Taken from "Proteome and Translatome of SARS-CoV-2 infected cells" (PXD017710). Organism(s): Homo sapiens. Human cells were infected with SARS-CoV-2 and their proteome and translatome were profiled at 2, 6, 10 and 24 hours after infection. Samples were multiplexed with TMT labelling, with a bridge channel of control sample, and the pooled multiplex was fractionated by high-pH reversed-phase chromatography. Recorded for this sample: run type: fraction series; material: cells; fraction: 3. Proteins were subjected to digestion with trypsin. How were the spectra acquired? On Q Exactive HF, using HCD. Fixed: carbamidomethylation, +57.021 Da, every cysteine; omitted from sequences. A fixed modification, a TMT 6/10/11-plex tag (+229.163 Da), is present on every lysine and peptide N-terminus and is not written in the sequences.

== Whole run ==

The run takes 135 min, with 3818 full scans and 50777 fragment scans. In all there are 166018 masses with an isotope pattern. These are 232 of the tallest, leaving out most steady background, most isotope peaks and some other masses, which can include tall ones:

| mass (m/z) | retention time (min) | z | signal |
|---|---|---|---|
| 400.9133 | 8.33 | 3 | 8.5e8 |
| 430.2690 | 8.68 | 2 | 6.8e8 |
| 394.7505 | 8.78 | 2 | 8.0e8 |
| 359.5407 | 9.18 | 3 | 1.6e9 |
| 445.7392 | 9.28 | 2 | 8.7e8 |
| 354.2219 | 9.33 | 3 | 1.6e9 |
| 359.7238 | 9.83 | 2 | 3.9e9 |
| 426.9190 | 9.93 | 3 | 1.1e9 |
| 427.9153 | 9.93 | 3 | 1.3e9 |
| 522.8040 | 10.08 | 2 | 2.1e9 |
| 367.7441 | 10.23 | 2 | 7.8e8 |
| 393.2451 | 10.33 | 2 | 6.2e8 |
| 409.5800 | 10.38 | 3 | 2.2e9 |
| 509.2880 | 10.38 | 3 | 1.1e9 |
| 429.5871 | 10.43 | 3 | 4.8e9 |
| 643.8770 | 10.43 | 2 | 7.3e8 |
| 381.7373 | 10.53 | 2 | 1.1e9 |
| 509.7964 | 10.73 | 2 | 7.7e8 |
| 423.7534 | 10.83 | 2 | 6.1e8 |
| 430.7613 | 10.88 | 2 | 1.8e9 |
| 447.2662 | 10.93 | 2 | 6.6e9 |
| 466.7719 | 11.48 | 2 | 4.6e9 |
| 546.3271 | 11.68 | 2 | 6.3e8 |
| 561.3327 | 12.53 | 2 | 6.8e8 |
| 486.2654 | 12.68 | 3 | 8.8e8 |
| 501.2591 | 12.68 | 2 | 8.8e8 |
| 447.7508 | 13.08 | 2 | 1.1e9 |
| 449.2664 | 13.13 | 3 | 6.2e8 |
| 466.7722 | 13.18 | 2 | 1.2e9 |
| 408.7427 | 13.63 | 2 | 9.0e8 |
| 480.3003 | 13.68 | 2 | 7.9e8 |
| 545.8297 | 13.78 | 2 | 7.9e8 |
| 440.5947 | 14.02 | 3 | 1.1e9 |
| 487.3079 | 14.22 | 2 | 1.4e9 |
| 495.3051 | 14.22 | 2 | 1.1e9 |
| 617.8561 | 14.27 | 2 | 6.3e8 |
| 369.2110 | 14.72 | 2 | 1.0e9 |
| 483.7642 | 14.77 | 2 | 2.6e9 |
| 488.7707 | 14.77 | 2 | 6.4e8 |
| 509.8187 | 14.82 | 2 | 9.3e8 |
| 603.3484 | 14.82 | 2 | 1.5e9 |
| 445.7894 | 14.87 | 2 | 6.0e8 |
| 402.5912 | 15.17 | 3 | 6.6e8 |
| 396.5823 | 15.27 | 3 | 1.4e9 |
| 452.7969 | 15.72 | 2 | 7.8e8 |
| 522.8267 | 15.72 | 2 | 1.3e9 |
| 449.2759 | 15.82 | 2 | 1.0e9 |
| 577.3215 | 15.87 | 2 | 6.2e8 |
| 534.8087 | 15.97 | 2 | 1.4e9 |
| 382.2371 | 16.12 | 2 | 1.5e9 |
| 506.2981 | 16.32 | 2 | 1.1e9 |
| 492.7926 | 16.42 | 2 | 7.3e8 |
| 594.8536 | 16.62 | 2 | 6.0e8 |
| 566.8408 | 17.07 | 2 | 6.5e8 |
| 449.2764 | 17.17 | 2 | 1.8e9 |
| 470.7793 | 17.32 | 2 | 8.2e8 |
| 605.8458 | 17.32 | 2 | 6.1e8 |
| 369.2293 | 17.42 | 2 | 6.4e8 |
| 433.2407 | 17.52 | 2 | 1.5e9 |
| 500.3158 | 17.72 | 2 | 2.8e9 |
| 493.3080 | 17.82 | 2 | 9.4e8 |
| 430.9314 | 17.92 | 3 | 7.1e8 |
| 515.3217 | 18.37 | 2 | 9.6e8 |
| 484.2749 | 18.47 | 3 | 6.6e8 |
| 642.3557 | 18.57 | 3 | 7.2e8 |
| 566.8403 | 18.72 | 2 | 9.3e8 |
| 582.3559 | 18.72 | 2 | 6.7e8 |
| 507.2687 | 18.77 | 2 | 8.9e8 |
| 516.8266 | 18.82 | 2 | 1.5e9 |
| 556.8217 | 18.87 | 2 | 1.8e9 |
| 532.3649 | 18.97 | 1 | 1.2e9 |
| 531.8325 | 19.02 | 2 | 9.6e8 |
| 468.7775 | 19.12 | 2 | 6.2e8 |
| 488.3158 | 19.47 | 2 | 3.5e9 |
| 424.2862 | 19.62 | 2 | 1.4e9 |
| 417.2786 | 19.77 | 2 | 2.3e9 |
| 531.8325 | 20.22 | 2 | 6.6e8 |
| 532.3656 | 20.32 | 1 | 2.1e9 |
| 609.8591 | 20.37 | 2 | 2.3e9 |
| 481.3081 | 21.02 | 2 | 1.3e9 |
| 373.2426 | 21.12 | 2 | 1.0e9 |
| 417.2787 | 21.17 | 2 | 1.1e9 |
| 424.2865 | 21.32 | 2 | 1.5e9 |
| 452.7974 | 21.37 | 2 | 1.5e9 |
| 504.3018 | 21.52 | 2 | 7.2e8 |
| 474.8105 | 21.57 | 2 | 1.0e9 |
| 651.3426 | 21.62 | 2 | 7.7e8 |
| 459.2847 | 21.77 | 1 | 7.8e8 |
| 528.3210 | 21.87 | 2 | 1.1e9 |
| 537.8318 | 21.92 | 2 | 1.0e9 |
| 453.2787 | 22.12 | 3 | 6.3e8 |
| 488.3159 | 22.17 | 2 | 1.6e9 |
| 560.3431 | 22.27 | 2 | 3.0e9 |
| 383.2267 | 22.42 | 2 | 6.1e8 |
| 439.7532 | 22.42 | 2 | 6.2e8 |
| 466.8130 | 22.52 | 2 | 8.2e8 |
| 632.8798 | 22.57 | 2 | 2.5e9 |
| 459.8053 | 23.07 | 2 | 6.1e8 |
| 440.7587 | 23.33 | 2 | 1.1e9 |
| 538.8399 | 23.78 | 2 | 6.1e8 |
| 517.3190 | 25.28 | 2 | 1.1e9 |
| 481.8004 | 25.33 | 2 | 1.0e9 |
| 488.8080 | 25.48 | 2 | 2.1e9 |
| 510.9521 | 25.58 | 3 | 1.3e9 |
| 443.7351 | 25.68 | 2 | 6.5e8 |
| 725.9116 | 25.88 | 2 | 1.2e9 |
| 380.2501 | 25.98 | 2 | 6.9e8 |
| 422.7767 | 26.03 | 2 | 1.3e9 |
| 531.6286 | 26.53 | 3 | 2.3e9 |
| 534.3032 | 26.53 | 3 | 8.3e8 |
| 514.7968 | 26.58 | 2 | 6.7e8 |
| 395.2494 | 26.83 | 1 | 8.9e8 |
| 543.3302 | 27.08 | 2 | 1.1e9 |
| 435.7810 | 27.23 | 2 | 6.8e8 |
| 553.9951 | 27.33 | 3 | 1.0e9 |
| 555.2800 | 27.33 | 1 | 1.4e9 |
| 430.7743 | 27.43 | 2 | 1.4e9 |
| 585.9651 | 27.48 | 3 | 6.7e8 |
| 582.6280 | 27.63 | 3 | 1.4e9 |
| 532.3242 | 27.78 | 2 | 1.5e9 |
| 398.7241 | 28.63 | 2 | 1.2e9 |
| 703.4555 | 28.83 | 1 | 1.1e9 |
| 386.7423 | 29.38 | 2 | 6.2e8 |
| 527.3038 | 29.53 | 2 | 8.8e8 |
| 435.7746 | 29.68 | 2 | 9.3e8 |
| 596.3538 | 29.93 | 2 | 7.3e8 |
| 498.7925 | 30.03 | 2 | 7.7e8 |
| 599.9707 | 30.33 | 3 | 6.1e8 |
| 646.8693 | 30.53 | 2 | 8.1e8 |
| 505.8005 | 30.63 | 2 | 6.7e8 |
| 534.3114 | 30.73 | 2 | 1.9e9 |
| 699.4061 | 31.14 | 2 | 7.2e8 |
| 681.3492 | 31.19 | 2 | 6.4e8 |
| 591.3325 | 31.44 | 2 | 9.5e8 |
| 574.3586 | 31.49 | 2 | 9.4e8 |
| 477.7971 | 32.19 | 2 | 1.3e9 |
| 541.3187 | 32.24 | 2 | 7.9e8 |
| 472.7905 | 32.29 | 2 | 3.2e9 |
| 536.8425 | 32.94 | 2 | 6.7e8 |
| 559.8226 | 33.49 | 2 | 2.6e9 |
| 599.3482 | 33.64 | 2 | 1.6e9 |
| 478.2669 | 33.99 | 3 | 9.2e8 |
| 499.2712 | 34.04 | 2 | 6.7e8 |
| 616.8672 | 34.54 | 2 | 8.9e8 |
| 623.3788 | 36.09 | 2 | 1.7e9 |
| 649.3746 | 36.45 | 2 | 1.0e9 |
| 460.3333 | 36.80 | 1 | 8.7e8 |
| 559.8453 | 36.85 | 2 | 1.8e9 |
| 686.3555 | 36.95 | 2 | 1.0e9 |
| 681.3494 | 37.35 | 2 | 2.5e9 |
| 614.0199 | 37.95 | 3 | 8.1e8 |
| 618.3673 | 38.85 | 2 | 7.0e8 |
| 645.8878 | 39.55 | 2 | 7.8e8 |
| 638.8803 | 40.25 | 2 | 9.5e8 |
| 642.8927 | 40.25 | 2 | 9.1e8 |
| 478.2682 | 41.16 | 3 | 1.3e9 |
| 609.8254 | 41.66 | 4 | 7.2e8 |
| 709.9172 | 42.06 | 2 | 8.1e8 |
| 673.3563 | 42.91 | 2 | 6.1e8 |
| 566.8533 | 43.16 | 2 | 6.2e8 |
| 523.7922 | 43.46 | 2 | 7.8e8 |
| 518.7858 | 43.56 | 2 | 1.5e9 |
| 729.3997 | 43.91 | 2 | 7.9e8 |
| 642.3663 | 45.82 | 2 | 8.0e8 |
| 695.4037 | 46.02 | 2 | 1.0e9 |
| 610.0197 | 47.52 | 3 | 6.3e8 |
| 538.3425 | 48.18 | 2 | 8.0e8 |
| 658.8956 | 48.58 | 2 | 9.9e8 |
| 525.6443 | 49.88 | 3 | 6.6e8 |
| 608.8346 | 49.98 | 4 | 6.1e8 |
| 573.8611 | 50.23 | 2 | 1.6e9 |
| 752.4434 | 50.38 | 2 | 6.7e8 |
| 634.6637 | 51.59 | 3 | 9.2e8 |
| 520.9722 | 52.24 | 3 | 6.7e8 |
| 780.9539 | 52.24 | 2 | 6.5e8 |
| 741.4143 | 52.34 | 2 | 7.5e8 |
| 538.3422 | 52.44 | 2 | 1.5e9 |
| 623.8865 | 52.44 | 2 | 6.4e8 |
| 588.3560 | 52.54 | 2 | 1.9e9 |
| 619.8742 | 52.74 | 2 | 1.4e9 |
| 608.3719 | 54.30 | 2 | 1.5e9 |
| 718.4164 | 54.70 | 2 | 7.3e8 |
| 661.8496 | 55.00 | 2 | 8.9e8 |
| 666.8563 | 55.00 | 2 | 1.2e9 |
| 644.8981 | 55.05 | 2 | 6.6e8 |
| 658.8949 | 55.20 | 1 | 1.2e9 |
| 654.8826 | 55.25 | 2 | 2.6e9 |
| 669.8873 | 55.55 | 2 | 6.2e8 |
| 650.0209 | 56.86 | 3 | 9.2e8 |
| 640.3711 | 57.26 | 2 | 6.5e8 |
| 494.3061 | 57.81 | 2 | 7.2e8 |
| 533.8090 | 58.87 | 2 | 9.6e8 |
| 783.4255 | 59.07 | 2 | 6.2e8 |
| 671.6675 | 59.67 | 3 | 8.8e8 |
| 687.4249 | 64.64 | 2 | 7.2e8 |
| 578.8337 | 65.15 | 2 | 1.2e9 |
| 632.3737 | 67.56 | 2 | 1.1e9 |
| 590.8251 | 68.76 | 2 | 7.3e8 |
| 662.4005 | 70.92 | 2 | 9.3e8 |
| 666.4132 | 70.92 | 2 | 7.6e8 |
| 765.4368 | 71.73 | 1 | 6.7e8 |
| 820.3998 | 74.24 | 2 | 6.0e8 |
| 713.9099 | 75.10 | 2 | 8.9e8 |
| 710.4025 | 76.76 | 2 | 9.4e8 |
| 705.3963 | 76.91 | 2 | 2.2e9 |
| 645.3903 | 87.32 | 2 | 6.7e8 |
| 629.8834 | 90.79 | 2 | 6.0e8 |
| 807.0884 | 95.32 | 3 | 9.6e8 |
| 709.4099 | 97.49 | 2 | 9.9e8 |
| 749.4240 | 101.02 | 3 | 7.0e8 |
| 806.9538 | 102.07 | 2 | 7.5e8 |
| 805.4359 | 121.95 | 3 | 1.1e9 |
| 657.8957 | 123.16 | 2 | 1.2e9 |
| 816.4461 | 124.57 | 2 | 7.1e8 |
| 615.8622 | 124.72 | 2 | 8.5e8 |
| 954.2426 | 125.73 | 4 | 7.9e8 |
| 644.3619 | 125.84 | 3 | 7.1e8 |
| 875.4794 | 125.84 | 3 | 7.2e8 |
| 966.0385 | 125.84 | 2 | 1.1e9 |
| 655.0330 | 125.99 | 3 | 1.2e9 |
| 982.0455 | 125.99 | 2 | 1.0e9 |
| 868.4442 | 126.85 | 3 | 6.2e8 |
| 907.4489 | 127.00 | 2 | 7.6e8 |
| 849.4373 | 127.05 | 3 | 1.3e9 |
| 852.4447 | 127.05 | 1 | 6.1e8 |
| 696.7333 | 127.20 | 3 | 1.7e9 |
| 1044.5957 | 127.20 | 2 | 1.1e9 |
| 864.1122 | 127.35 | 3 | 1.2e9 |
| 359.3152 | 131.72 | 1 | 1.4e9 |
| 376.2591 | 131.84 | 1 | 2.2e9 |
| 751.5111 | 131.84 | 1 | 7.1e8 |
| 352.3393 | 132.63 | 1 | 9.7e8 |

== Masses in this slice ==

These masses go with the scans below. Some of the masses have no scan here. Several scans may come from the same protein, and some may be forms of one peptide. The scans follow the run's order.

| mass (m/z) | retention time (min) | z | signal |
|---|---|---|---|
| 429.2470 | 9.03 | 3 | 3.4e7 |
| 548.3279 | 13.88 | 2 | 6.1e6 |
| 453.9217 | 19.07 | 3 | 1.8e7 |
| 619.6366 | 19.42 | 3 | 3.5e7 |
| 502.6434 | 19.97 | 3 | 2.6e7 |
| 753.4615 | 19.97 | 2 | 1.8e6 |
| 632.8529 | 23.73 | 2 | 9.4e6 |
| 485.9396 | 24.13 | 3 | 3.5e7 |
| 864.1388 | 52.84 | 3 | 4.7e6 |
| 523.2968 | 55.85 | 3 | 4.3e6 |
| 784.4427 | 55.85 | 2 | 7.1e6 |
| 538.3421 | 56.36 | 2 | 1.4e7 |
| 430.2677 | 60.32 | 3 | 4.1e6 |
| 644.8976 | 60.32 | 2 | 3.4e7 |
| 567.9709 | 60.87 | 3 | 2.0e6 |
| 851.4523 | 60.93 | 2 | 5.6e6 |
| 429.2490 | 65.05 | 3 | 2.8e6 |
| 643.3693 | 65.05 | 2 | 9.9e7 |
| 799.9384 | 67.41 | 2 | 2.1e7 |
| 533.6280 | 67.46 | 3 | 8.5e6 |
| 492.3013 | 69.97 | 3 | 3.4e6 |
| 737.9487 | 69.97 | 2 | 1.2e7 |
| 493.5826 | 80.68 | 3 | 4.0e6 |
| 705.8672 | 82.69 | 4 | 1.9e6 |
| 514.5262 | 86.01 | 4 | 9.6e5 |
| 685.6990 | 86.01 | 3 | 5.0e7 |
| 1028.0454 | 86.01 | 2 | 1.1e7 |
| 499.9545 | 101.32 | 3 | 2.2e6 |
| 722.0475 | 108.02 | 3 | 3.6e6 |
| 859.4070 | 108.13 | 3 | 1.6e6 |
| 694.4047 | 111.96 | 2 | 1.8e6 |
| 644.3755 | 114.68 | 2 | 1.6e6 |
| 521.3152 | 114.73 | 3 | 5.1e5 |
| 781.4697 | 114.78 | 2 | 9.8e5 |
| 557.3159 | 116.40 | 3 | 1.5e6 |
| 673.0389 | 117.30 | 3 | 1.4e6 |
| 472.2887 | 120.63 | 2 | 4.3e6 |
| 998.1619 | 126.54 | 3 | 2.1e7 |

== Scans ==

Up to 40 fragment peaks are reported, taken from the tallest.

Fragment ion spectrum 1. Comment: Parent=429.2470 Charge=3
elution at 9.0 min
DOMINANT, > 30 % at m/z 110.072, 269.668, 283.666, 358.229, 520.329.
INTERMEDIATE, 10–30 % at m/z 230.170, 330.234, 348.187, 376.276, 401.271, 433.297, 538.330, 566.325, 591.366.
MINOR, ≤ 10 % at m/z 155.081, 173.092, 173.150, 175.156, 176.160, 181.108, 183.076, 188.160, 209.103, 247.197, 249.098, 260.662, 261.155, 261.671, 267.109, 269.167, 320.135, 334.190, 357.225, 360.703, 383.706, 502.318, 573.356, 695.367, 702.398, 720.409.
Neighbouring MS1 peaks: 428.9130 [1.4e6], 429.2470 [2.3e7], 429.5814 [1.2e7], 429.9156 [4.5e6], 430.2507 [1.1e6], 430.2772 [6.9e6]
Candidate peptides: {"QAHEASGK": "almost certain"}
Source protein: Argininosuccinate lyase (ASL, P04424)
Annotation: 110.072: immonium H | 181.108: int. AH-CO | 209.103: int. AH | 230.170: cleaved tag | 249.098: int. HE-H2O | 267.109: int. HE | 283.666: b(3)^2 | 330.234: a(1) | 348.187: b(4)^2 | 358.229: b(1) | 376.276: y(1) | 383.706: b(5)^2 | 401.271: a(2) | 433.297: y(2) | 502.318: y(3)-H2O | 520.329: y(3) | 538.330: a(3) | 566.325: b(3) | 573.356: y(4)-H2O | 591.366: y(4) | 695.367: b(4) | 702.398: y(5)-H2O | 720.409: y(5)

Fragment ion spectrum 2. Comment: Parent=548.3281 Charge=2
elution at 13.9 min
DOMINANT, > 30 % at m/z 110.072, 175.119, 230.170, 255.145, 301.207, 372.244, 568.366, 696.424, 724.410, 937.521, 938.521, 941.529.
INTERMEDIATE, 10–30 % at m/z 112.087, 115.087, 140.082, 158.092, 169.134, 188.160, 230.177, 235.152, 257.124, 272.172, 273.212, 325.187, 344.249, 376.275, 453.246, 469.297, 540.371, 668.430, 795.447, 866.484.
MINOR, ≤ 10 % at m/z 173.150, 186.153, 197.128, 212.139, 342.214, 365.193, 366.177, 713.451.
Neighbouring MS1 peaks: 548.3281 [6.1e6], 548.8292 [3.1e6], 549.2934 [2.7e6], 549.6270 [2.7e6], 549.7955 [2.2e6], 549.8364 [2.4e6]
Candidate peptides: {"AAPVQQPR": "almost certain"}
Source protein: Cyclin-A2 (CCNA2, P20248)
Annotation: 112.087: immonium R-NH3 | 158.092: y(1)-NH3 | 169.134: int. PV-CO | 175.119: y(1) | 197.128: int. PV | 230.170: cleaved tag | 255.145: y(2)-NH3 | 257.124: int. QQ | 272.172: y(2) | 273.212: a(1) | 301.207: b(1) | 325.187: int. PVQ | 344.249: a(2) | 372.244: b(2) | 453.246: int. PVQQ | 469.297: b(3) | 540.371: a(4) | 568.366: b(4) | 668.430: a(5) | 696.424: b(5) | 724.410: y(6) | 795.447: y(7)

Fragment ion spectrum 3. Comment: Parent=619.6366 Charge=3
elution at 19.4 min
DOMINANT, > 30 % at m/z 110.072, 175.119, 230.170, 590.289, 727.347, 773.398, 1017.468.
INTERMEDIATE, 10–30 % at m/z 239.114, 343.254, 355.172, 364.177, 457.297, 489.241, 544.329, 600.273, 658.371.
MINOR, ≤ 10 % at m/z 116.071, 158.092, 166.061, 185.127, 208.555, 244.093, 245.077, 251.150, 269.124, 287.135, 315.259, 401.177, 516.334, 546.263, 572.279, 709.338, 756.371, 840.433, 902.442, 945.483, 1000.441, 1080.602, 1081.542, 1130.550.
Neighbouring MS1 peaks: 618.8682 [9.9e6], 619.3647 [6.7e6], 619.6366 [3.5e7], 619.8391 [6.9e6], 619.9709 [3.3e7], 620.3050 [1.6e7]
Candidate peptides: {"LNSNDEDIHTANER": "almost certain"}
Source protein: Argininosuccinate lyase (ASL, P04424)
Annotation: 110.072: immonium H | 158.092: y(1)-NH3 | 175.119: y(1) | 230.170: cleaved tag | 239.114: int. HT | 244.093: int. NE | 245.077: int. DE | 251.150: int. IH | 287.135: y(2)-NH3 | 315.259: a(1) | 343.254: b(1) | 355.172: y(6)-H2O^2 | 364.177: y(6)^2 | 401.177: y(3)-NH3 | 457.297: b(2) | 489.241: y(4) | 516.334: a(3) | 544.329: b(3) | 572.279: y(5)-H2O | 590.289: y(5) | 600.273: y(10)^2 | 658.371: b(4) | 709.338: y(6)-H2O | 727.347: y(6) | 756.371: b(5)-NH3 | 773.398: b(5) | 840.433: y(7) | 902.442: b(6) | 1000.441: b(7)-NH3 | 1017.468: b(7) | 1130.550: b(8)

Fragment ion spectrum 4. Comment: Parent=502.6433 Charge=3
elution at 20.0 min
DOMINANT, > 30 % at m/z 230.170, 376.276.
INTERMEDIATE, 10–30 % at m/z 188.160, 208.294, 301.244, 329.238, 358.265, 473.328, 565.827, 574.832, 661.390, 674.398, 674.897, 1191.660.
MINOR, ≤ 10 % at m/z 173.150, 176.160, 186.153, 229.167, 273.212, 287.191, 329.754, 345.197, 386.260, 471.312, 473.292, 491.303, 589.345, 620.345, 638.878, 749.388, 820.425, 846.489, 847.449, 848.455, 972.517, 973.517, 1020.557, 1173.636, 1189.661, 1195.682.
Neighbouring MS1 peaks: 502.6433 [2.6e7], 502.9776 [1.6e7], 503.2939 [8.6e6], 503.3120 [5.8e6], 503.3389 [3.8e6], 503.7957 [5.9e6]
Candidate peptides: {"VKAEEDK": "almost certain"}
Source protein: Ras-related protein Ral-B (RALB, P11234)
Annotation: 230.170: cleaved tag | 301.244: a(1) | 329.238: b(1) | 358.265: y(1)-H2O | 376.276: y(1) | 473.292: y(2)-H2O | 491.303: y(2) | 565.827: b(6)^2 | 589.345: y(6)^2 | 620.345: y(3) | 749.388: y(4) | 820.425: y(5)

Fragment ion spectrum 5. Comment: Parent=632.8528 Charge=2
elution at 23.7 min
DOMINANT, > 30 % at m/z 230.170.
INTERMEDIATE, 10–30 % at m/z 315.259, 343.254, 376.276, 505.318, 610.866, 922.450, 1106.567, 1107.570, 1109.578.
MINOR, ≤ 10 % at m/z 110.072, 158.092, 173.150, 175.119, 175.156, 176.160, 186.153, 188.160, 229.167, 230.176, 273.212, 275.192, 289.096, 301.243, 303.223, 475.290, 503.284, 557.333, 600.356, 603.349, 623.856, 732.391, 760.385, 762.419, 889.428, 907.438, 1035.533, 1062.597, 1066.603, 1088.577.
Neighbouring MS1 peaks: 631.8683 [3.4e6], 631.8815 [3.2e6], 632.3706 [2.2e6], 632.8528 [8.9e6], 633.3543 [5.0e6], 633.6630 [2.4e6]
Candidate peptides: not identified

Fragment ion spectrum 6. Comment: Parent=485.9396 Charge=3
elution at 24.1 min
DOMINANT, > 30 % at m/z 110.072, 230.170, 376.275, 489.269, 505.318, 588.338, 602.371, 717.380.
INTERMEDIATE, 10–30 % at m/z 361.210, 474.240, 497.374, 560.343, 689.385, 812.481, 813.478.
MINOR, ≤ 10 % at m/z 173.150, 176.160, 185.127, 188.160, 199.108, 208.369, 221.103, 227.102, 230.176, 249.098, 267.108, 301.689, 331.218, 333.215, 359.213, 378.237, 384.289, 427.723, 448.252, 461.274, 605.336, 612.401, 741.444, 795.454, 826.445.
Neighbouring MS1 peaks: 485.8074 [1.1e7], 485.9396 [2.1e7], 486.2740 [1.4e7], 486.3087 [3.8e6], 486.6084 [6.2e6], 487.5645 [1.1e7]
Candidate peptides: {"MQVEHPEK": "almost certain"}
Source protein: Procollagen galactosyltransferase 1 (COLGALT1, Q8NBJ5)
Annotation: 110.072: immonium H | 199.108: int. PE-CO | 227.102: int. PE | 230.170: cleaved tag | 249.098: int. EH-H2O | 267.108: int. EH | 301.689: y(3)^2 | 333.215: a(1) | 361.210: b(1) | 376.275: y(1) | 427.723: b(5)^2 | 461.274: a(2) | 489.269: b(2) | 505.318: y(2) | 560.343: a(3) | 588.338: b(3) | 602.371: y(3) | 689.385: a(4) | 717.380: b(4)

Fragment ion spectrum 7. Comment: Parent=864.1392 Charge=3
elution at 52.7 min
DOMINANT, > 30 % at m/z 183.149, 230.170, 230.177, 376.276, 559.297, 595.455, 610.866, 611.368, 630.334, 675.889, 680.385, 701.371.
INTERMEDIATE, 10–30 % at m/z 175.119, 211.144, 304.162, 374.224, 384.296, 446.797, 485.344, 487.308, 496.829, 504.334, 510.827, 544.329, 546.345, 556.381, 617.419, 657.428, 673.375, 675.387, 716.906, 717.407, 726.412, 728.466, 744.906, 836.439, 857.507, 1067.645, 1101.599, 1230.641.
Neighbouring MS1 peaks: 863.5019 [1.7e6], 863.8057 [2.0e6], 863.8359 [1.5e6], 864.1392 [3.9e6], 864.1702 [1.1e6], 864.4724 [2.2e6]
Candidate peptides: no peptide assigned

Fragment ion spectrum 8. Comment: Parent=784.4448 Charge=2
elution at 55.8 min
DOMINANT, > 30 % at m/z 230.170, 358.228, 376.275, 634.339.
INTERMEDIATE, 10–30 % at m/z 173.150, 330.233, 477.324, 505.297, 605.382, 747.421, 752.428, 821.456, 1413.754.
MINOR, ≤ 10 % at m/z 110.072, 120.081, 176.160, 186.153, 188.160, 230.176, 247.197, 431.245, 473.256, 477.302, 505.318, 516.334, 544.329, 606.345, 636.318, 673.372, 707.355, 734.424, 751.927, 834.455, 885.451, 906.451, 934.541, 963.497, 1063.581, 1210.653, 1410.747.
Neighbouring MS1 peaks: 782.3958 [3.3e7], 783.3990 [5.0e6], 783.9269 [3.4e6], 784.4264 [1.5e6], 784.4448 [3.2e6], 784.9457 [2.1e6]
Candidate peptides: {"QFELSEQTK": "almost certain"}
Source protein: Deoxyribonuclease TATDN1 (TATDN1, Q6P1N9)
Annotation: 120.081: immonium F | 230.170: cleaved tag | 330.233: a(1) | 358.228: b(1) | 376.275: y(1) | 477.302: a(2) | 477.324: y(2) | 505.297: b(2) | 605.382: y(3) | 606.345: a(3) | 634.339: b(3) | 734.424: y(4) | 747.421: b(4) | 821.456: y(5) | 834.455: b(5) | 934.541: y(6) | 963.497: b(6) | 1063.581: y(7) | 1210.653: y(8)

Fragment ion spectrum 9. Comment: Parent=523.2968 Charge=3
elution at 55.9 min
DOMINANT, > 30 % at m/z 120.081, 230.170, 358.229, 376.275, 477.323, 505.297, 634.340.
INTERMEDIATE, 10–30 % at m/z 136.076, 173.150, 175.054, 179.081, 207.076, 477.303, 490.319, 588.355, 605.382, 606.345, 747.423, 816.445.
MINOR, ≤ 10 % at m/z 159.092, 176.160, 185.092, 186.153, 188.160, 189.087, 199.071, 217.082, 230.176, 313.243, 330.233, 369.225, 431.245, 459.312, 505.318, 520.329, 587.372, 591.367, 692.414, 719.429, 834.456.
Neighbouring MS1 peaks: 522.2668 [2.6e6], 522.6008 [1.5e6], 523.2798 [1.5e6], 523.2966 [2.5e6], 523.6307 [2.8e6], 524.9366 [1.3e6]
Same neutral mass as scan 8, at another charge and at about the same time. Recurring here: that scan's b(1), b(2), b(3), b(4), b(5), y(1), y(2) and y(3).
Candidate peptides: {"QFELSEQTK": "almost certain"}
Source protein: Deoxyribonuclease TATDN1 (TATDN1, Q6P1N9)
Annotation: 120.081: immonium F | 189.087: int. SE-CO | 199.071: int. SE-H2O | 217.082: int. SE | 230.170: cleaved tag | 330.233: a(1) | 358.229: b(1) | 376.275: y(1) | 459.312: y(2)-H2O | 477.303: a(2) | 477.323: y(2) | 505.297: b(2) | 587.372: y(3)-H2O | 588.355: y(3)-NH3 | 605.382: y(3) | 606.345: a(3) | 634.340: b(3) | 719.429: a(4) | 747.423: b(4) | 816.445: b(5)-H2O | 834.456: b(5)

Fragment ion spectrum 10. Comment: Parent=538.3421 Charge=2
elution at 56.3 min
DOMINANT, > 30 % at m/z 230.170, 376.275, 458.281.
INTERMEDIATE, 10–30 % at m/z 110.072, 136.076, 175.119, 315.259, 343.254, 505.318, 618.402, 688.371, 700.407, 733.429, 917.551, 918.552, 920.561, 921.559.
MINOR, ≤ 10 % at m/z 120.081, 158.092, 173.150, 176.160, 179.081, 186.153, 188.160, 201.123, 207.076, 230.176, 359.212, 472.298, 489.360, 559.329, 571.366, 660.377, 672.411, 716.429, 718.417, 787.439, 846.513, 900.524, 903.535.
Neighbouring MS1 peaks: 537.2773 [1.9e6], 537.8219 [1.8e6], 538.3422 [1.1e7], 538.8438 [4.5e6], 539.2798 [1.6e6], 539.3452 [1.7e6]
Candidate peptides: unassigned
Some peaks fit a peptide that may have been co-isolated: ELSEVLR [z=2] - 175.119: y(1) | 472.298: b(2) | 559.329: b(3) | 688.371: b(4) | 716.429: y(6) | 787.439: b(5) | 900.524: b(6)

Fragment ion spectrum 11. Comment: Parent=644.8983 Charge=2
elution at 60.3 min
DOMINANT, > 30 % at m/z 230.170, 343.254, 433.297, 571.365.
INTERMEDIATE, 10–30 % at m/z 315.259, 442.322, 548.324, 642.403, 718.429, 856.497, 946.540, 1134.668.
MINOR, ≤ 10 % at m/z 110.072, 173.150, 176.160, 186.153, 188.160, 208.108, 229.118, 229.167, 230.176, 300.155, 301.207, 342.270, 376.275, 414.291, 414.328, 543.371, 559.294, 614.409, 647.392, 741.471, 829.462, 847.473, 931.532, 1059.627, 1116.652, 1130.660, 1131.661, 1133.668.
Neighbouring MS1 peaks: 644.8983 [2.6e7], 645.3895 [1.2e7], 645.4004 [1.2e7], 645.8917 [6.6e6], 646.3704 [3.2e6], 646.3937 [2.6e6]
Candidate peptides: {"LVEAVDGK": "highly likely"}
Source protein: Procollagen galactosyltransferase 1 (COLGALT1, Q8NBJ5) (or a close relative)
Annotation: 229.118: int. VE | 230.170: cleaved tag | 300.155: int. VEA | 315.259: a(1) | 343.254: b(1) | 376.275: y(1) | 414.328: a(2) | 433.297: y(2) | 442.322: b(2) | 543.371: a(3) | 548.324: y(3) | 571.365: b(3) | 614.409: a(4) | 642.403: b(4) | 647.392: y(4) | 718.429: y(5) | 741.471: b(5) | 829.462: y(6)-H2O | 847.473: y(6) | 856.497: b(6) | 946.540: y(7)

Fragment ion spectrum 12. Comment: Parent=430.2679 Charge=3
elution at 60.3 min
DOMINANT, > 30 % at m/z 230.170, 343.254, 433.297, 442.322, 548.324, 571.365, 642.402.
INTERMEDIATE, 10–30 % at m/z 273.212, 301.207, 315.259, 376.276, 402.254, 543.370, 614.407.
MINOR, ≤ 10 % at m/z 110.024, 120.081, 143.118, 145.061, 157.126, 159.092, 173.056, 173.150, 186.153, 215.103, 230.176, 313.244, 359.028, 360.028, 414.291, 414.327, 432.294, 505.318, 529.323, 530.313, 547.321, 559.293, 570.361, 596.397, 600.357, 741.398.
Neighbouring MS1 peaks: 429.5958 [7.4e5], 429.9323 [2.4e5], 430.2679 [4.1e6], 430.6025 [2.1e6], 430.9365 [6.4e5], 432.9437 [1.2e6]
Same neutral mass as scan 11, at another charge and at about the same time. The peaks in common include that scan's b(1), b(2), b(3), b(4), y(1), y(2) and y(3).
Candidate peptides: {"LVEAVDGK": "highly likely"}
Source protein: Procollagen galactosyltransferase 1 (COLGALT1, Q8NBJ5) (or a close relative)
Annotation: 145.061: int. DG-CO | 173.056: int. DG | 215.103: int. VD | 230.170: cleaved tag | 315.259: a(1) | 343.254: b(1) | 376.276: y(1) | 414.327: a(2) | 433.297: y(2) | 442.322: b(2) | 530.313: y(3)-H2O | 543.370: a(3) | 548.324: y(3) | 571.365: b(3) | 614.407: a(4) | 642.402: b(4)

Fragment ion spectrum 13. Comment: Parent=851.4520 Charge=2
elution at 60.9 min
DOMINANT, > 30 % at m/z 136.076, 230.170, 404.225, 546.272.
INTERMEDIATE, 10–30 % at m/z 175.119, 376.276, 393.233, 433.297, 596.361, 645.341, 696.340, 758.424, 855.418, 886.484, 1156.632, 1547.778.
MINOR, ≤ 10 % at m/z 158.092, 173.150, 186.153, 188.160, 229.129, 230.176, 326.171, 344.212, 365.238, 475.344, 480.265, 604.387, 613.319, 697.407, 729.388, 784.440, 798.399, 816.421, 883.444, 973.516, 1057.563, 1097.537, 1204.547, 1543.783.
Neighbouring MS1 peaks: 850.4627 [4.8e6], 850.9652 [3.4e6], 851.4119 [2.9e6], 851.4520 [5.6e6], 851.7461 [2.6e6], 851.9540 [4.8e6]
Candidate peptides: {"NSDVLQSPLDSAAR": "almost certain"}
Source protein: Procollagen galactosyltransferase 1 (COLGALT1, Q8NBJ5)
Annotation: 158.092: y(1)-NH3 | 175.119: y(1) | 229.129: y(2)-NH3 | 230.170: cleaved tag | 326.171: int. PLD | 344.212: b(1) | 404.225: y(4) | 546.272: b(3) | 645.341: b(4) | 729.388: y(7) | 758.424: b(5) | 816.421: y(8) | 886.484: b(6) | 973.516: b(7) | 1057.563: y(10) | 1156.632: y(11)

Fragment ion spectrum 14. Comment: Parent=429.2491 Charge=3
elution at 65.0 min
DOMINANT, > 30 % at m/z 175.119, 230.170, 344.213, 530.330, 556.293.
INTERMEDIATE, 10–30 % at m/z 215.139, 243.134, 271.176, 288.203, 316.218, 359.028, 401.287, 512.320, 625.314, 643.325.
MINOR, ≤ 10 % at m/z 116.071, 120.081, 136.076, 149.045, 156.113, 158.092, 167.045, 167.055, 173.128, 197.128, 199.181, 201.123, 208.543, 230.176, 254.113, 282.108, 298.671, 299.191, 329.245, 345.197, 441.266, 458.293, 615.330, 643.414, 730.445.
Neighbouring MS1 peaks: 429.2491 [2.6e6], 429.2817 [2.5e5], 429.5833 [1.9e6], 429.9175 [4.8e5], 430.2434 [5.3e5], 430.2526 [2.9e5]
Candidate peptides: {"NPDSLELIR": "almost certain"}
Source protein: Argininosuccinate lyase (ASL, P04424)
Annotation: 158.092: y(1)-NH3 | 173.128: int. SL-CO | 175.119: y(1) | 201.123: int. SL | 215.139: int. LE-CO | 230.170: cleaved tag | 243.134: int. LE | 271.176: y(2)-NH3 | 288.203: y(2) | 316.218: a(1) | 344.213: b(1) | 401.287: y(3) | 441.266: b(2) | 512.320: y(4)-H2O | 530.330: y(4) | 556.293: b(3) | 615.330: a(4) | 625.314: b(4)-H2O | 643.325: b(4) | 643.414: y(5) | 730.445: y(6)

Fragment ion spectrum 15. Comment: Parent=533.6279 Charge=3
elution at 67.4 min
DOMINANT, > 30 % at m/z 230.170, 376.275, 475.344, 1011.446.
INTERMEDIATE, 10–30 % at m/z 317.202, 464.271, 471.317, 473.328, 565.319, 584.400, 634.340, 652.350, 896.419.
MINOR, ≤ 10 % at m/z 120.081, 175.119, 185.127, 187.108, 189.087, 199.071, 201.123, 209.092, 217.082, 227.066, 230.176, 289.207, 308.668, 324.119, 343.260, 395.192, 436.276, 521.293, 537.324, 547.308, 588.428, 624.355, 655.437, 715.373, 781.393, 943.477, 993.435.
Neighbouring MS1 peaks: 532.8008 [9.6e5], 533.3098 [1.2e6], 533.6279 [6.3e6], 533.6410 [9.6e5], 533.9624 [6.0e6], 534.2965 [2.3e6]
Candidate peptides: {"SFTSEDDLVK": "almost certain"}
Source protein: AP-3 complex subunit beta-1 (AP3B1, O00203)
Annotation: 120.081: immonium F | 189.087: int. TS | 199.071: int. SE-H2O | 217.082: int. SE | 230.170: cleaved tag | 289.207: a(1) | 317.202: b(1) | 376.275: y(1) | 436.276: a(2) | 464.271: b(2) | 475.344: y(2) | 537.324: a(3) | 547.308: b(3)-H2O | 565.319: b(3) | 588.428: y(3) | 624.355: a(4) | 634.340: b(4)-H2O | 652.350: b(4) | 781.393: b(5) | 896.419: b(6) | 993.435: b(7)-H2O | 1011.446: b(7)

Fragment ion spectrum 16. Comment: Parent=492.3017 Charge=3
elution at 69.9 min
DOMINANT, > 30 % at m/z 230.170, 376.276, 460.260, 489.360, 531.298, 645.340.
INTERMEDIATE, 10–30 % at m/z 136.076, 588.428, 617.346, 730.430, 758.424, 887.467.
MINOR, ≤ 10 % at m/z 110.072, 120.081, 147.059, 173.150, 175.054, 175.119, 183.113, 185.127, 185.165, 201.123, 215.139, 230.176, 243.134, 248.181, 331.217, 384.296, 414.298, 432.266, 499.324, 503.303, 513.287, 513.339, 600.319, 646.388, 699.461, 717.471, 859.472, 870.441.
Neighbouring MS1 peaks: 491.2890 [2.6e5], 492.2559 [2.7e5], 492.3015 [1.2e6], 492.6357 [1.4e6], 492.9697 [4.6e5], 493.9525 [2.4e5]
Candidate peptides: {"TEANLEVLK": "almost certain"}
Source protein: Deoxyribonuclease TATDN1 (TATDN1, Q6P1N9)
Annotation: 215.139: int. LE-CO | 230.170: cleaved tag | 243.134: int. LE | 331.217: b(1) | 376.276: y(1) | 432.266: a(2) | 460.260: b(2) | 489.360: y(2) | 503.303: a(3) | 513.287: b(3)-H2O | 531.298: b(3) | 588.428: y(3) | 617.346: a(4) | 645.340: b(4) | 699.461: y(4)-H2O | 717.471: y(4) | 730.430: a(5) | 758.424: b(5) | 859.472: a(6) | 870.441: b(6)-NH3 | 887.467: b(6)

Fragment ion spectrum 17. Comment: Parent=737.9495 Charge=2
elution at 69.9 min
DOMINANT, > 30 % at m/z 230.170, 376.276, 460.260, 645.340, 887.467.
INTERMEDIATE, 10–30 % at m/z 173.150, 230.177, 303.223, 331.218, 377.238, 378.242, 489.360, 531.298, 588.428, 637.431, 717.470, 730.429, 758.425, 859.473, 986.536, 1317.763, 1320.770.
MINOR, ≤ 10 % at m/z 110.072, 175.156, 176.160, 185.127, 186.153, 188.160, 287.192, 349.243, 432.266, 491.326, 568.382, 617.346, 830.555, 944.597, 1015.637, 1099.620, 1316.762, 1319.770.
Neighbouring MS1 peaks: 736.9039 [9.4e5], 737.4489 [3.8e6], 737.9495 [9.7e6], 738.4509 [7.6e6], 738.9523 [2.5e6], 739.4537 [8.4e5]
Same neutral mass as scan 16, in a different charge state and at about the same time. The peaks in common include scan 16's b(3), b(4), b(5), b(6), y(1), y(2), y(3) and y(4).
Candidate peptides: {"TEANLEVLK": "almost certain"}
Source protein: Deoxyribonuclease TATDN1 (TATDN1, Q6P1N9)
Annotation: 230.170: cleaved tag | 303.223: a(1) | 331.218: b(1) | 376.276: y(1) | 432.266: a(2) | 460.260: b(2) | 489.360: y(2) | 531.298: b(3) | 588.428: y(3) | 617.346: a(4) | 645.340: b(4) | 717.470: y(4) | 730.429: a(5) | 758.425: b(5) | 830.555: y(5) | 859.473: a(6) | 887.467: b(6) | 944.597: y(6) | 986.536: b(7) | 1015.637: y(7) | 1099.620: b(8)

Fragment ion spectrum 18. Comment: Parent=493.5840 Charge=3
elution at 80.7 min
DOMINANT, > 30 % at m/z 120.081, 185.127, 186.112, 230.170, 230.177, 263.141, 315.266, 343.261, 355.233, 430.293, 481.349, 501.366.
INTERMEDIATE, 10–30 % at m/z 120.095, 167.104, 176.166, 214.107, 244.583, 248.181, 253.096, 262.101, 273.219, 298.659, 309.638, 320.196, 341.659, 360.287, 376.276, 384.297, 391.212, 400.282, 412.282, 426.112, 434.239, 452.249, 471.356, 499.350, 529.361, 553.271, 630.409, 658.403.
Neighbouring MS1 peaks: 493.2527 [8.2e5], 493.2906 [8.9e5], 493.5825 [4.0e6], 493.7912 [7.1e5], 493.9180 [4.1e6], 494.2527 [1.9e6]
Candidate peptides: not identified

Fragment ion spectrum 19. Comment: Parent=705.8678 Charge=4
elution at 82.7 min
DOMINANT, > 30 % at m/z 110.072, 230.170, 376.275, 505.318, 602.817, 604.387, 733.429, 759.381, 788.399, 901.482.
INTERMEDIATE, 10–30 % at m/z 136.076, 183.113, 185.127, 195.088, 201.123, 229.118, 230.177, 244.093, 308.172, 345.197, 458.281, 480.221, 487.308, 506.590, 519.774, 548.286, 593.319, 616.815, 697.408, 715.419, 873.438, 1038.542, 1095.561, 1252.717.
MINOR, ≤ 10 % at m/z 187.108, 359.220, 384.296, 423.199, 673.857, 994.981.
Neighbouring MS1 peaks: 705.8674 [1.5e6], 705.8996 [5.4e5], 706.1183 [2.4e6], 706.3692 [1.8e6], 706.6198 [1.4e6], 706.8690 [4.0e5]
Candidate peptides: {"DLSQDIHGHLGDIDQDVEVEK": "almost certain"}
Source protein: Fanconi anemia group I protein (FANCI, Q9NVI1)
Annotation: 110.072: immonium H | 183.113: int. LS-H2O | 195.088: int. HG | 201.123: int. LS | 229.118: int. DI | 230.170: cleaved tag | 244.093: int. QD | 308.172: int. IHG | 345.197: b(1) | 376.275: y(1) | 423.199: int. DIHG | 458.281: b(2) | 487.308: y(2)-H2O | 505.318: y(2) | 506.590: b(12)^3 | 519.774: b(7)^2 | 548.286: b(8)^2 | 604.387: y(3) | 616.815: b(9)^2 | 715.419: y(4)-H2O | 733.429: y(4) | 759.381: b(12)^2 | 788.399: b(5) | 873.438: b(14)^2 | 901.482: b(6) | 994.981: b(16)^2 | 1038.542: b(7) | 1095.561: b(8)

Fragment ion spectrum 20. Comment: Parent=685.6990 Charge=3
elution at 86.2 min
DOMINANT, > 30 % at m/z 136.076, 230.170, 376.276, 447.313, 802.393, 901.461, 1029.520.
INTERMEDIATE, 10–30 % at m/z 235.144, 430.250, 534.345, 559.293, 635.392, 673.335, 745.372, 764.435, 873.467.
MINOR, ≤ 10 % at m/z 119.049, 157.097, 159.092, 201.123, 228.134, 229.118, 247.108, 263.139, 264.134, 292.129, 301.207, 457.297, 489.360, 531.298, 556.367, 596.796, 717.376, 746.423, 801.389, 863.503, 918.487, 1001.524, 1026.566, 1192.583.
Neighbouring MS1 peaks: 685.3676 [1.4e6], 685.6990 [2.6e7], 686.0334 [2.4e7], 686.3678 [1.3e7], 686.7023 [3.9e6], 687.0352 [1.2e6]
Candidate peptides: {"AEEWGVQYVETSAK": "almost certain"}
Source protein: Ras-related protein Ral-B (RALB, P11234)
Annotation: 136.076: immonium Y | 157.097: int. GV | 159.092: immonium W | 201.123: int. VE-CO | 228.134: int. VQ | 229.118: int. VE | 230.170: cleaved tag | 235.144: int. YV-CO | 263.139: int. YV | 264.134: int. QY-CO | 292.129: int. QY | 301.207: b(1) | 376.276: y(1) | 430.250: b(2) | 447.313: y(2) | 531.298: a(3) | 534.345: y(3) | 559.293: b(3) | 635.392: y(4) | 717.376: a(4) | 745.372: b(4) | 746.423: y(5)-H2O | 764.435: y(5) | 802.393: b(5) | 863.503: y(6) | 873.467: a(6) | 901.461: b(6) | 1001.524: a(7) | 1026.566: y(7) | 1029.520: b(7) | 1192.583: b(8)

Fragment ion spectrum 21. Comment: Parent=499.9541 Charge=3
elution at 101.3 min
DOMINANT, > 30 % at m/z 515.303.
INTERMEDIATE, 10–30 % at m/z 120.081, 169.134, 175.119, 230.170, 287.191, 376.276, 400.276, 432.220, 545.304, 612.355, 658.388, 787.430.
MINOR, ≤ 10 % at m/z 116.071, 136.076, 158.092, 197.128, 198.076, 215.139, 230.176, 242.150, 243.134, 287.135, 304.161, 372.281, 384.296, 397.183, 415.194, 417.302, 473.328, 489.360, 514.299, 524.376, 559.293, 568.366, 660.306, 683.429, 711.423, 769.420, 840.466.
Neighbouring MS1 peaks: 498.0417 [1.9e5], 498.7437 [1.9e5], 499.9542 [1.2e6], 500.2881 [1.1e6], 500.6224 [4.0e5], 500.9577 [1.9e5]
Candidate peptides: {"GLDPVEILQER": "almost certain"}
Source protein: SWI/SNF-related matrix-associated actin-dependent regulator of chromatin subfamily A member 2 (SMARCA2, P51531) (or a close relative)
Annotation: 158.092: y(1)-NH3 | 169.134: int. PV-CO | 175.119: y(1) | 197.128: int. PV | 215.139: int. EI-CO | 230.170: cleaved tag | 242.150: int. LQ | 243.134: int. EI | 287.135: y(2)-NH3 | 287.191: b(1) | 304.161: y(2) | 372.281: a(2) | 400.276: b(2) | 415.194: y(3)-NH3 | 432.220: y(3) | 515.303: b(3) | 545.304: y(4) | 612.355: b(4) | 658.388: y(5) | 683.429: a(5) | 711.423: b(5) | 769.420: y(6)-H2O | 787.430: y(6) | 840.466: b(6)

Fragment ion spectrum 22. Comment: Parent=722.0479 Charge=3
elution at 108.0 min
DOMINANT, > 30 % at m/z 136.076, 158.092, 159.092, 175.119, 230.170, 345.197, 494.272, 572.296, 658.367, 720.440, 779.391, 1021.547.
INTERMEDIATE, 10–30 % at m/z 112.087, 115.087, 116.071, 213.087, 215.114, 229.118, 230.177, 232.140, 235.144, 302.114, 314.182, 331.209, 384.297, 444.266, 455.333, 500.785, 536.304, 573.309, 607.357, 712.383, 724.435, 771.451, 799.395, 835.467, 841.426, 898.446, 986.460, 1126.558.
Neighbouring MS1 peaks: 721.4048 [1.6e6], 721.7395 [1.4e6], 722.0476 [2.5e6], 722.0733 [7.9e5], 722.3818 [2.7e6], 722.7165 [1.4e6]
Candidate peptides: {"DVEREGLDWDLIYVGR": "almost certain"}
Source protein: Procollagen galactosyltransferase 1 (COLGALT1, Q8NBJ5)
Annotation: 112.087: immonium R-NH3 | 136.076: immonium Y | 158.092: y(1)-NH3 | 159.092: immonium W | 175.119: y(1) | 215.114: y(2)-NH3 | 229.118: int. VE | 230.170: cleaved tag | 232.140: y(2) | 302.114: int. DW | 314.182: y(3)-NH3 | 331.209: y(3) | 345.197: b(1) | 444.266: b(2) | 494.272: y(4) | 572.296: b(8)^2 | 573.309: b(3) | 607.357: y(5) | 712.383: b(4)-NH3 | 720.440: y(6) | 779.391: b(11)^2 | 835.467: y(7) | 841.426: b(5)-NH3 | 898.446: b(6)-NH3 | 1021.547: y(8) | 1126.558: b(8)-NH3

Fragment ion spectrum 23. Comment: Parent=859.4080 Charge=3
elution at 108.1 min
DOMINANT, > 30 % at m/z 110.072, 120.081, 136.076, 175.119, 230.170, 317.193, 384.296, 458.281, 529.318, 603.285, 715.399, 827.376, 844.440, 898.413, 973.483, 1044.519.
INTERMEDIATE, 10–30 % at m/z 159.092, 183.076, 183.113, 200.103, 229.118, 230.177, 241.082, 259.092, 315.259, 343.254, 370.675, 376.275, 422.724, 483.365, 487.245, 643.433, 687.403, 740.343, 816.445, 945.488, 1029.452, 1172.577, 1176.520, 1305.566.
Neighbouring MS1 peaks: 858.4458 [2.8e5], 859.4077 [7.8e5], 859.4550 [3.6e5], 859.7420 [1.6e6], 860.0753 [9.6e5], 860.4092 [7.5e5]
Candidate peptides: {"LDAWEEAQVEFMASHGNDAAR": "almost certain"}
Source protein: Arf-GAP with dual PH domain-containing protein 1 (ADAP1, O75689)
Annotation: 110.072: immonium H | 120.081: immonium F | 159.092: immonium W | 175.119: y(1) | 200.103: int. AQ | 229.118: int. VE | 230.170: cleaved tag | 241.082: int. EE-H2O | 259.092: int. EE | 315.259: a(1) | 317.193: y(3) | 343.254: b(1) | 370.675: y(7)^2 | 458.281: b(2) | 529.318: b(3) | 603.285: y(6) | 687.403: a(4) | 715.399: b(4) | 740.343: y(7) | 816.445: a(5) | 827.376: y(8) | 844.440: b(5) | 898.413: y(9) | 945.488: a(6) | 973.483: b(6) | 1029.452: y(10) | 1044.519: b(7) | 1172.577: b(8) | 1176.520: y(11) | 1305.566: y(12)

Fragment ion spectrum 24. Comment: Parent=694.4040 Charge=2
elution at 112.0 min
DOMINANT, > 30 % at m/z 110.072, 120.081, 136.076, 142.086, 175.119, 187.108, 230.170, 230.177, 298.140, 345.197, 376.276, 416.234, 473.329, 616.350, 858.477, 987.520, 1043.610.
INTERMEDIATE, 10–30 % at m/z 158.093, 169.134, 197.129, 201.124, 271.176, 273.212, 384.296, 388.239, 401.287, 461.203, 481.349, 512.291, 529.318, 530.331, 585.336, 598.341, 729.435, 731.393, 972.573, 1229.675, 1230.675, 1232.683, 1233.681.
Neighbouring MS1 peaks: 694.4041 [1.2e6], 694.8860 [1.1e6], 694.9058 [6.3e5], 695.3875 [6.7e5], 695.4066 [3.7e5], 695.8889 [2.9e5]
Candidate peptides: {"DALSLEEILR": "almost certain"}
Source protein: Protein spire homolog 1 (SPIRE1, Q08AE8)
Annotation: 158.093: y(1)-NH3 | 175.119: y(1) | 230.170: cleaved tag | 271.176: y(2)-NH3 | 345.197: b(1) | 388.239: a(2) | 401.287: y(3) | 416.234: b(2) | 529.318: b(3) | 530.331: y(4) | 598.341: b(4)-H2O | 616.350: b(4) | 729.435: b(5) | 858.477: b(6) | 972.573: y(8) | 987.520: b(7) | 1043.610: y(9)

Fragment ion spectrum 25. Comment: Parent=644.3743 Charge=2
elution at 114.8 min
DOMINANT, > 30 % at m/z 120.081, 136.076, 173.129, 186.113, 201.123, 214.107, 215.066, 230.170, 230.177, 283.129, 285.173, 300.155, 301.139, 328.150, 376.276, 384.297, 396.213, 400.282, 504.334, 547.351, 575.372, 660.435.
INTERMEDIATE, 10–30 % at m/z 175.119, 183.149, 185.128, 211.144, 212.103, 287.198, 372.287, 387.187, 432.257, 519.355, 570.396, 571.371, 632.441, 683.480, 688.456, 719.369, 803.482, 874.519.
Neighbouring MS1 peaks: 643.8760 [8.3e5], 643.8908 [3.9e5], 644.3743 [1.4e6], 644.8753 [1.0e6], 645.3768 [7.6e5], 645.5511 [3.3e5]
Candidate peptides: no confident match

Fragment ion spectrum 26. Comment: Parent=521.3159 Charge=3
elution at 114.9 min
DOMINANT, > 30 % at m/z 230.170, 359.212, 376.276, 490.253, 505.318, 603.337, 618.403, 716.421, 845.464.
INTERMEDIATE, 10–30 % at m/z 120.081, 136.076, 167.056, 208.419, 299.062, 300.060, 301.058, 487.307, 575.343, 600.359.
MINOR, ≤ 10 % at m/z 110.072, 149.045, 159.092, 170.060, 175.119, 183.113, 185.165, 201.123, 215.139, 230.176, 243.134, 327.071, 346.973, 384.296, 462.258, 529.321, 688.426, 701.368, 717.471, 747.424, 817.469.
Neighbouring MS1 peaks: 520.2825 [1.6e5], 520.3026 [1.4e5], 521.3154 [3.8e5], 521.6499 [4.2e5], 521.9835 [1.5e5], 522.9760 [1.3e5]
Candidate peptides: {"EMLIEVIEK": "almost certain"}
Source protein: AP-3 complex subunit beta-1 (AP3B1, O00203)
Annotation: 215.139: int. IE-CO | 230.170: cleaved tag | 243.134: int. IE | 359.212: b(1) | 376.276: y(1) | 462.258: a(2) | 487.307: y(2)-H2O | 490.253: b(2) | 505.318: y(2) | 575.343: a(3) | 603.337: b(3) | 618.403: y(3) | 688.426: a(4) | 716.421: b(4) | 717.471: y(4) | 817.469: a(5) | 845.464: b(5)

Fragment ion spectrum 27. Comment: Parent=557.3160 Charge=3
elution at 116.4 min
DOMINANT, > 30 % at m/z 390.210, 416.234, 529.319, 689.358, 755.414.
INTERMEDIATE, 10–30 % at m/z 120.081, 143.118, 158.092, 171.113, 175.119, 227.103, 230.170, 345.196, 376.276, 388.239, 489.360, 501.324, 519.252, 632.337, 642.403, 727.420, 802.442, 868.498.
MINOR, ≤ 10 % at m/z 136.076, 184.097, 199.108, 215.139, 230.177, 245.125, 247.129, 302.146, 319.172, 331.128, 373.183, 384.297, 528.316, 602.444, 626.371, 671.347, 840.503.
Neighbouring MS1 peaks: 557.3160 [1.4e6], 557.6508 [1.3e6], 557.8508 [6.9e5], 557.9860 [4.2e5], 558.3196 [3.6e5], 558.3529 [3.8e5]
Candidate peptides: {"DALPELLGLEAGSR": "almost certain"}
Source protein: Ribosome biogenesis protein SLX9 homolog (SLX9, Q9NSI2)
Annotation: 143.118: int. LG-CO | 158.092: y(1)-NH3 | 171.113: int. LG | 175.119: y(1) | 199.108: int. PE-CO | 227.103: int. PE | 230.170: cleaved tag | 245.125: y(2)-NH3 | 302.146: y(3)-NH3 | 319.172: y(3) | 345.196: b(1) | 373.183: y(4)-NH3 | 388.239: a(2) | 390.210: y(4) | 416.234: b(2) | 501.324: a(3) | 519.252: y(5) | 529.319: b(3) | 626.371: b(4) | 632.337: y(6) | 671.347: y(7)-H2O | 689.358: y(7) | 727.420: a(5) | 755.414: b(5) | 802.442: y(8) | 840.503: a(6) | 868.498: b(6)

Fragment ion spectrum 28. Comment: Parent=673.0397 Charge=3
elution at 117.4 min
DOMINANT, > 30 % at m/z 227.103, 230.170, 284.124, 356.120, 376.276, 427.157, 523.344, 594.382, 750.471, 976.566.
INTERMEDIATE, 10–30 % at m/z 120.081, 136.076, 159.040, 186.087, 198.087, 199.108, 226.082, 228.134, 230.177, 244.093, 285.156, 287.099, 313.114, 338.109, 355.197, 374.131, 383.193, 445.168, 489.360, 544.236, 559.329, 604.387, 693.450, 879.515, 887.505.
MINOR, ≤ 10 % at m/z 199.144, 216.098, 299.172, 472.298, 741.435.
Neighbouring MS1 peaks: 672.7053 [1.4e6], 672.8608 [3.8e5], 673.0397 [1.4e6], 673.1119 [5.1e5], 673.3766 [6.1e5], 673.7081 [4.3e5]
Candidate peptides: unidentified

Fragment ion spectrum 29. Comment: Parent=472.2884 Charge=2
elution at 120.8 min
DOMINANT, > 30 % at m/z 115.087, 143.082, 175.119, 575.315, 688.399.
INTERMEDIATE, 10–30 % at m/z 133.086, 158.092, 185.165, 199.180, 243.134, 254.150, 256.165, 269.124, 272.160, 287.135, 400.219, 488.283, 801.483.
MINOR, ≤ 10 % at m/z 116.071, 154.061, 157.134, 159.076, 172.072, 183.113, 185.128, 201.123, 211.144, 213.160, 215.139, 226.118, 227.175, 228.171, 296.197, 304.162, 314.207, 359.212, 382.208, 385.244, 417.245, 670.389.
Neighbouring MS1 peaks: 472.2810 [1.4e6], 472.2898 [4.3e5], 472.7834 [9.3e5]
Candidate peptides: no confident match

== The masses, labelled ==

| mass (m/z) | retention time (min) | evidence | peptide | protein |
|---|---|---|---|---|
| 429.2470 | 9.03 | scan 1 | QAHEASGK | ASL |
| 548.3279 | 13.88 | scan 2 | AAPVQQPR | CCNA2 |
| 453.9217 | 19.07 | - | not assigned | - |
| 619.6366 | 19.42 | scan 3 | LNSNDEDIHTANER | ASL |
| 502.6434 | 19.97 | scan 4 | VKAEEDK | RALB |
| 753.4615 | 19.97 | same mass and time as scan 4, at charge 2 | VKAEEDK | RALB |
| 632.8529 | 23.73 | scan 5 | not assigned | - |
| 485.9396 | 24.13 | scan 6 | MQVEHPEK | COLGALT1 |
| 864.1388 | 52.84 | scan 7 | not assigned | - |
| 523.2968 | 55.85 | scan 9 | QFELSEQTK | TATDN1 |
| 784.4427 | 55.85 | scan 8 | QFELSEQTK | TATDN1 |
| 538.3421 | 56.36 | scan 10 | not assigned | - |
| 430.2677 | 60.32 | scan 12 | LVEAVDGK | COLGALT1 (or a close relative) |
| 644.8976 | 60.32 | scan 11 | LVEAVDGK | COLGALT1 (or a close relative) |
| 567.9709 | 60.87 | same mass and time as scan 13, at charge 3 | NSDVLQSPLDSAAR | COLGALT1 |
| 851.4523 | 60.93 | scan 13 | NSDVLQSPLDSAAR | COLGALT1 |
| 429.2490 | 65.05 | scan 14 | NPDSLELIR | ASL |
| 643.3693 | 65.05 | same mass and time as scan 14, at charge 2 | NPDSLELIR | ASL |
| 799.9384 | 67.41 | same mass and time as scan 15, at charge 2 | SFTSEDDLVK | AP3B1 |
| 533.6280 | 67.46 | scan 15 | SFTSEDDLVK | AP3B1 |
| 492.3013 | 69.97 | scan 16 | TEANLEVLK | TATDN1 |
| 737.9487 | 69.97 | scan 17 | TEANLEVLK | TATDN1 |
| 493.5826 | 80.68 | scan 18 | not assigned | - |
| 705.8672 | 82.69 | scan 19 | DLSQDIHGHLGDIDQDVEVEK | FANCI |
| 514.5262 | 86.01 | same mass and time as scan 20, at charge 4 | AEEWGVQYVETSAK | RALB |
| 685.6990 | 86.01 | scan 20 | AEEWGVQYVETSAK | RALB |
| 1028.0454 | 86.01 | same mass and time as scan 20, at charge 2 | AEEWGVQYVETSAK | RALB |
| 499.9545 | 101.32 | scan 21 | GLDPVEILQER | SMARCA2 (or a close relative) |
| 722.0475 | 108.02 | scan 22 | DVEREGLDWDLIYVGR | COLGALT1 |
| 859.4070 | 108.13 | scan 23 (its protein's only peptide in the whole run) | LDAWEEAQVEFMASHGNDAAR | ADAP1 (rests on one peptide) |
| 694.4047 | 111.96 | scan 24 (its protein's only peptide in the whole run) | DALSLEEILR | SPIRE1 (rests on one peptide) |
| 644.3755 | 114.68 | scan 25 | not assigned | - |
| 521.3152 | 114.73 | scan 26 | EMLIEVIEK | AP3B1 |
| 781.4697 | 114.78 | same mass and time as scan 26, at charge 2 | EMLIEVIEK | AP3B1 |
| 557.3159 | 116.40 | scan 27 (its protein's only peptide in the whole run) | DALPELLGLEAGSR | SLX9 (rests on one peptide) |
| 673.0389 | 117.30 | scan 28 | not assigned | - |
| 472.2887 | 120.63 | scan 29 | not assigned | - |
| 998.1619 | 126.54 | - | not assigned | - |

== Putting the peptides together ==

- Scans 1, 3 and 14: 3 peptides of Argininosuccinate lyase (ASL, P04424). These scans cover residues 81-94, 289-297 and 386-393 of its 464 residues.
- Scans 4 and 20: 2 peptides of Ras-related protein Ral-B (RALB, P11234). These scans cover residues 114-120 and 147-160 of its 206 residues.
- Scans 6, 11, 12, 13 and 22: 4 peptides of Procollagen galactosyltransferase 1 (COLGALT1, Q8NBJ5). These scans cover residues 371-378, 454-469, 472-479 and 606-619 of its 622 residues. 1 of the peptides could also come from a close relative.
- Scans 8, 9, 16 and 17: 2 peptides of Deoxyribonuclease TATDN1 (TATDN1, Q6P1N9). These scans cover residues 135-143 and 202-210 of its 297 residues.
- Scans 15 and 26: 2 peptides of AP-3 complex subunit beta-1 (AP3B1, O00203). These scans cover residues 186-194 and 524-533 of its 1094 residues.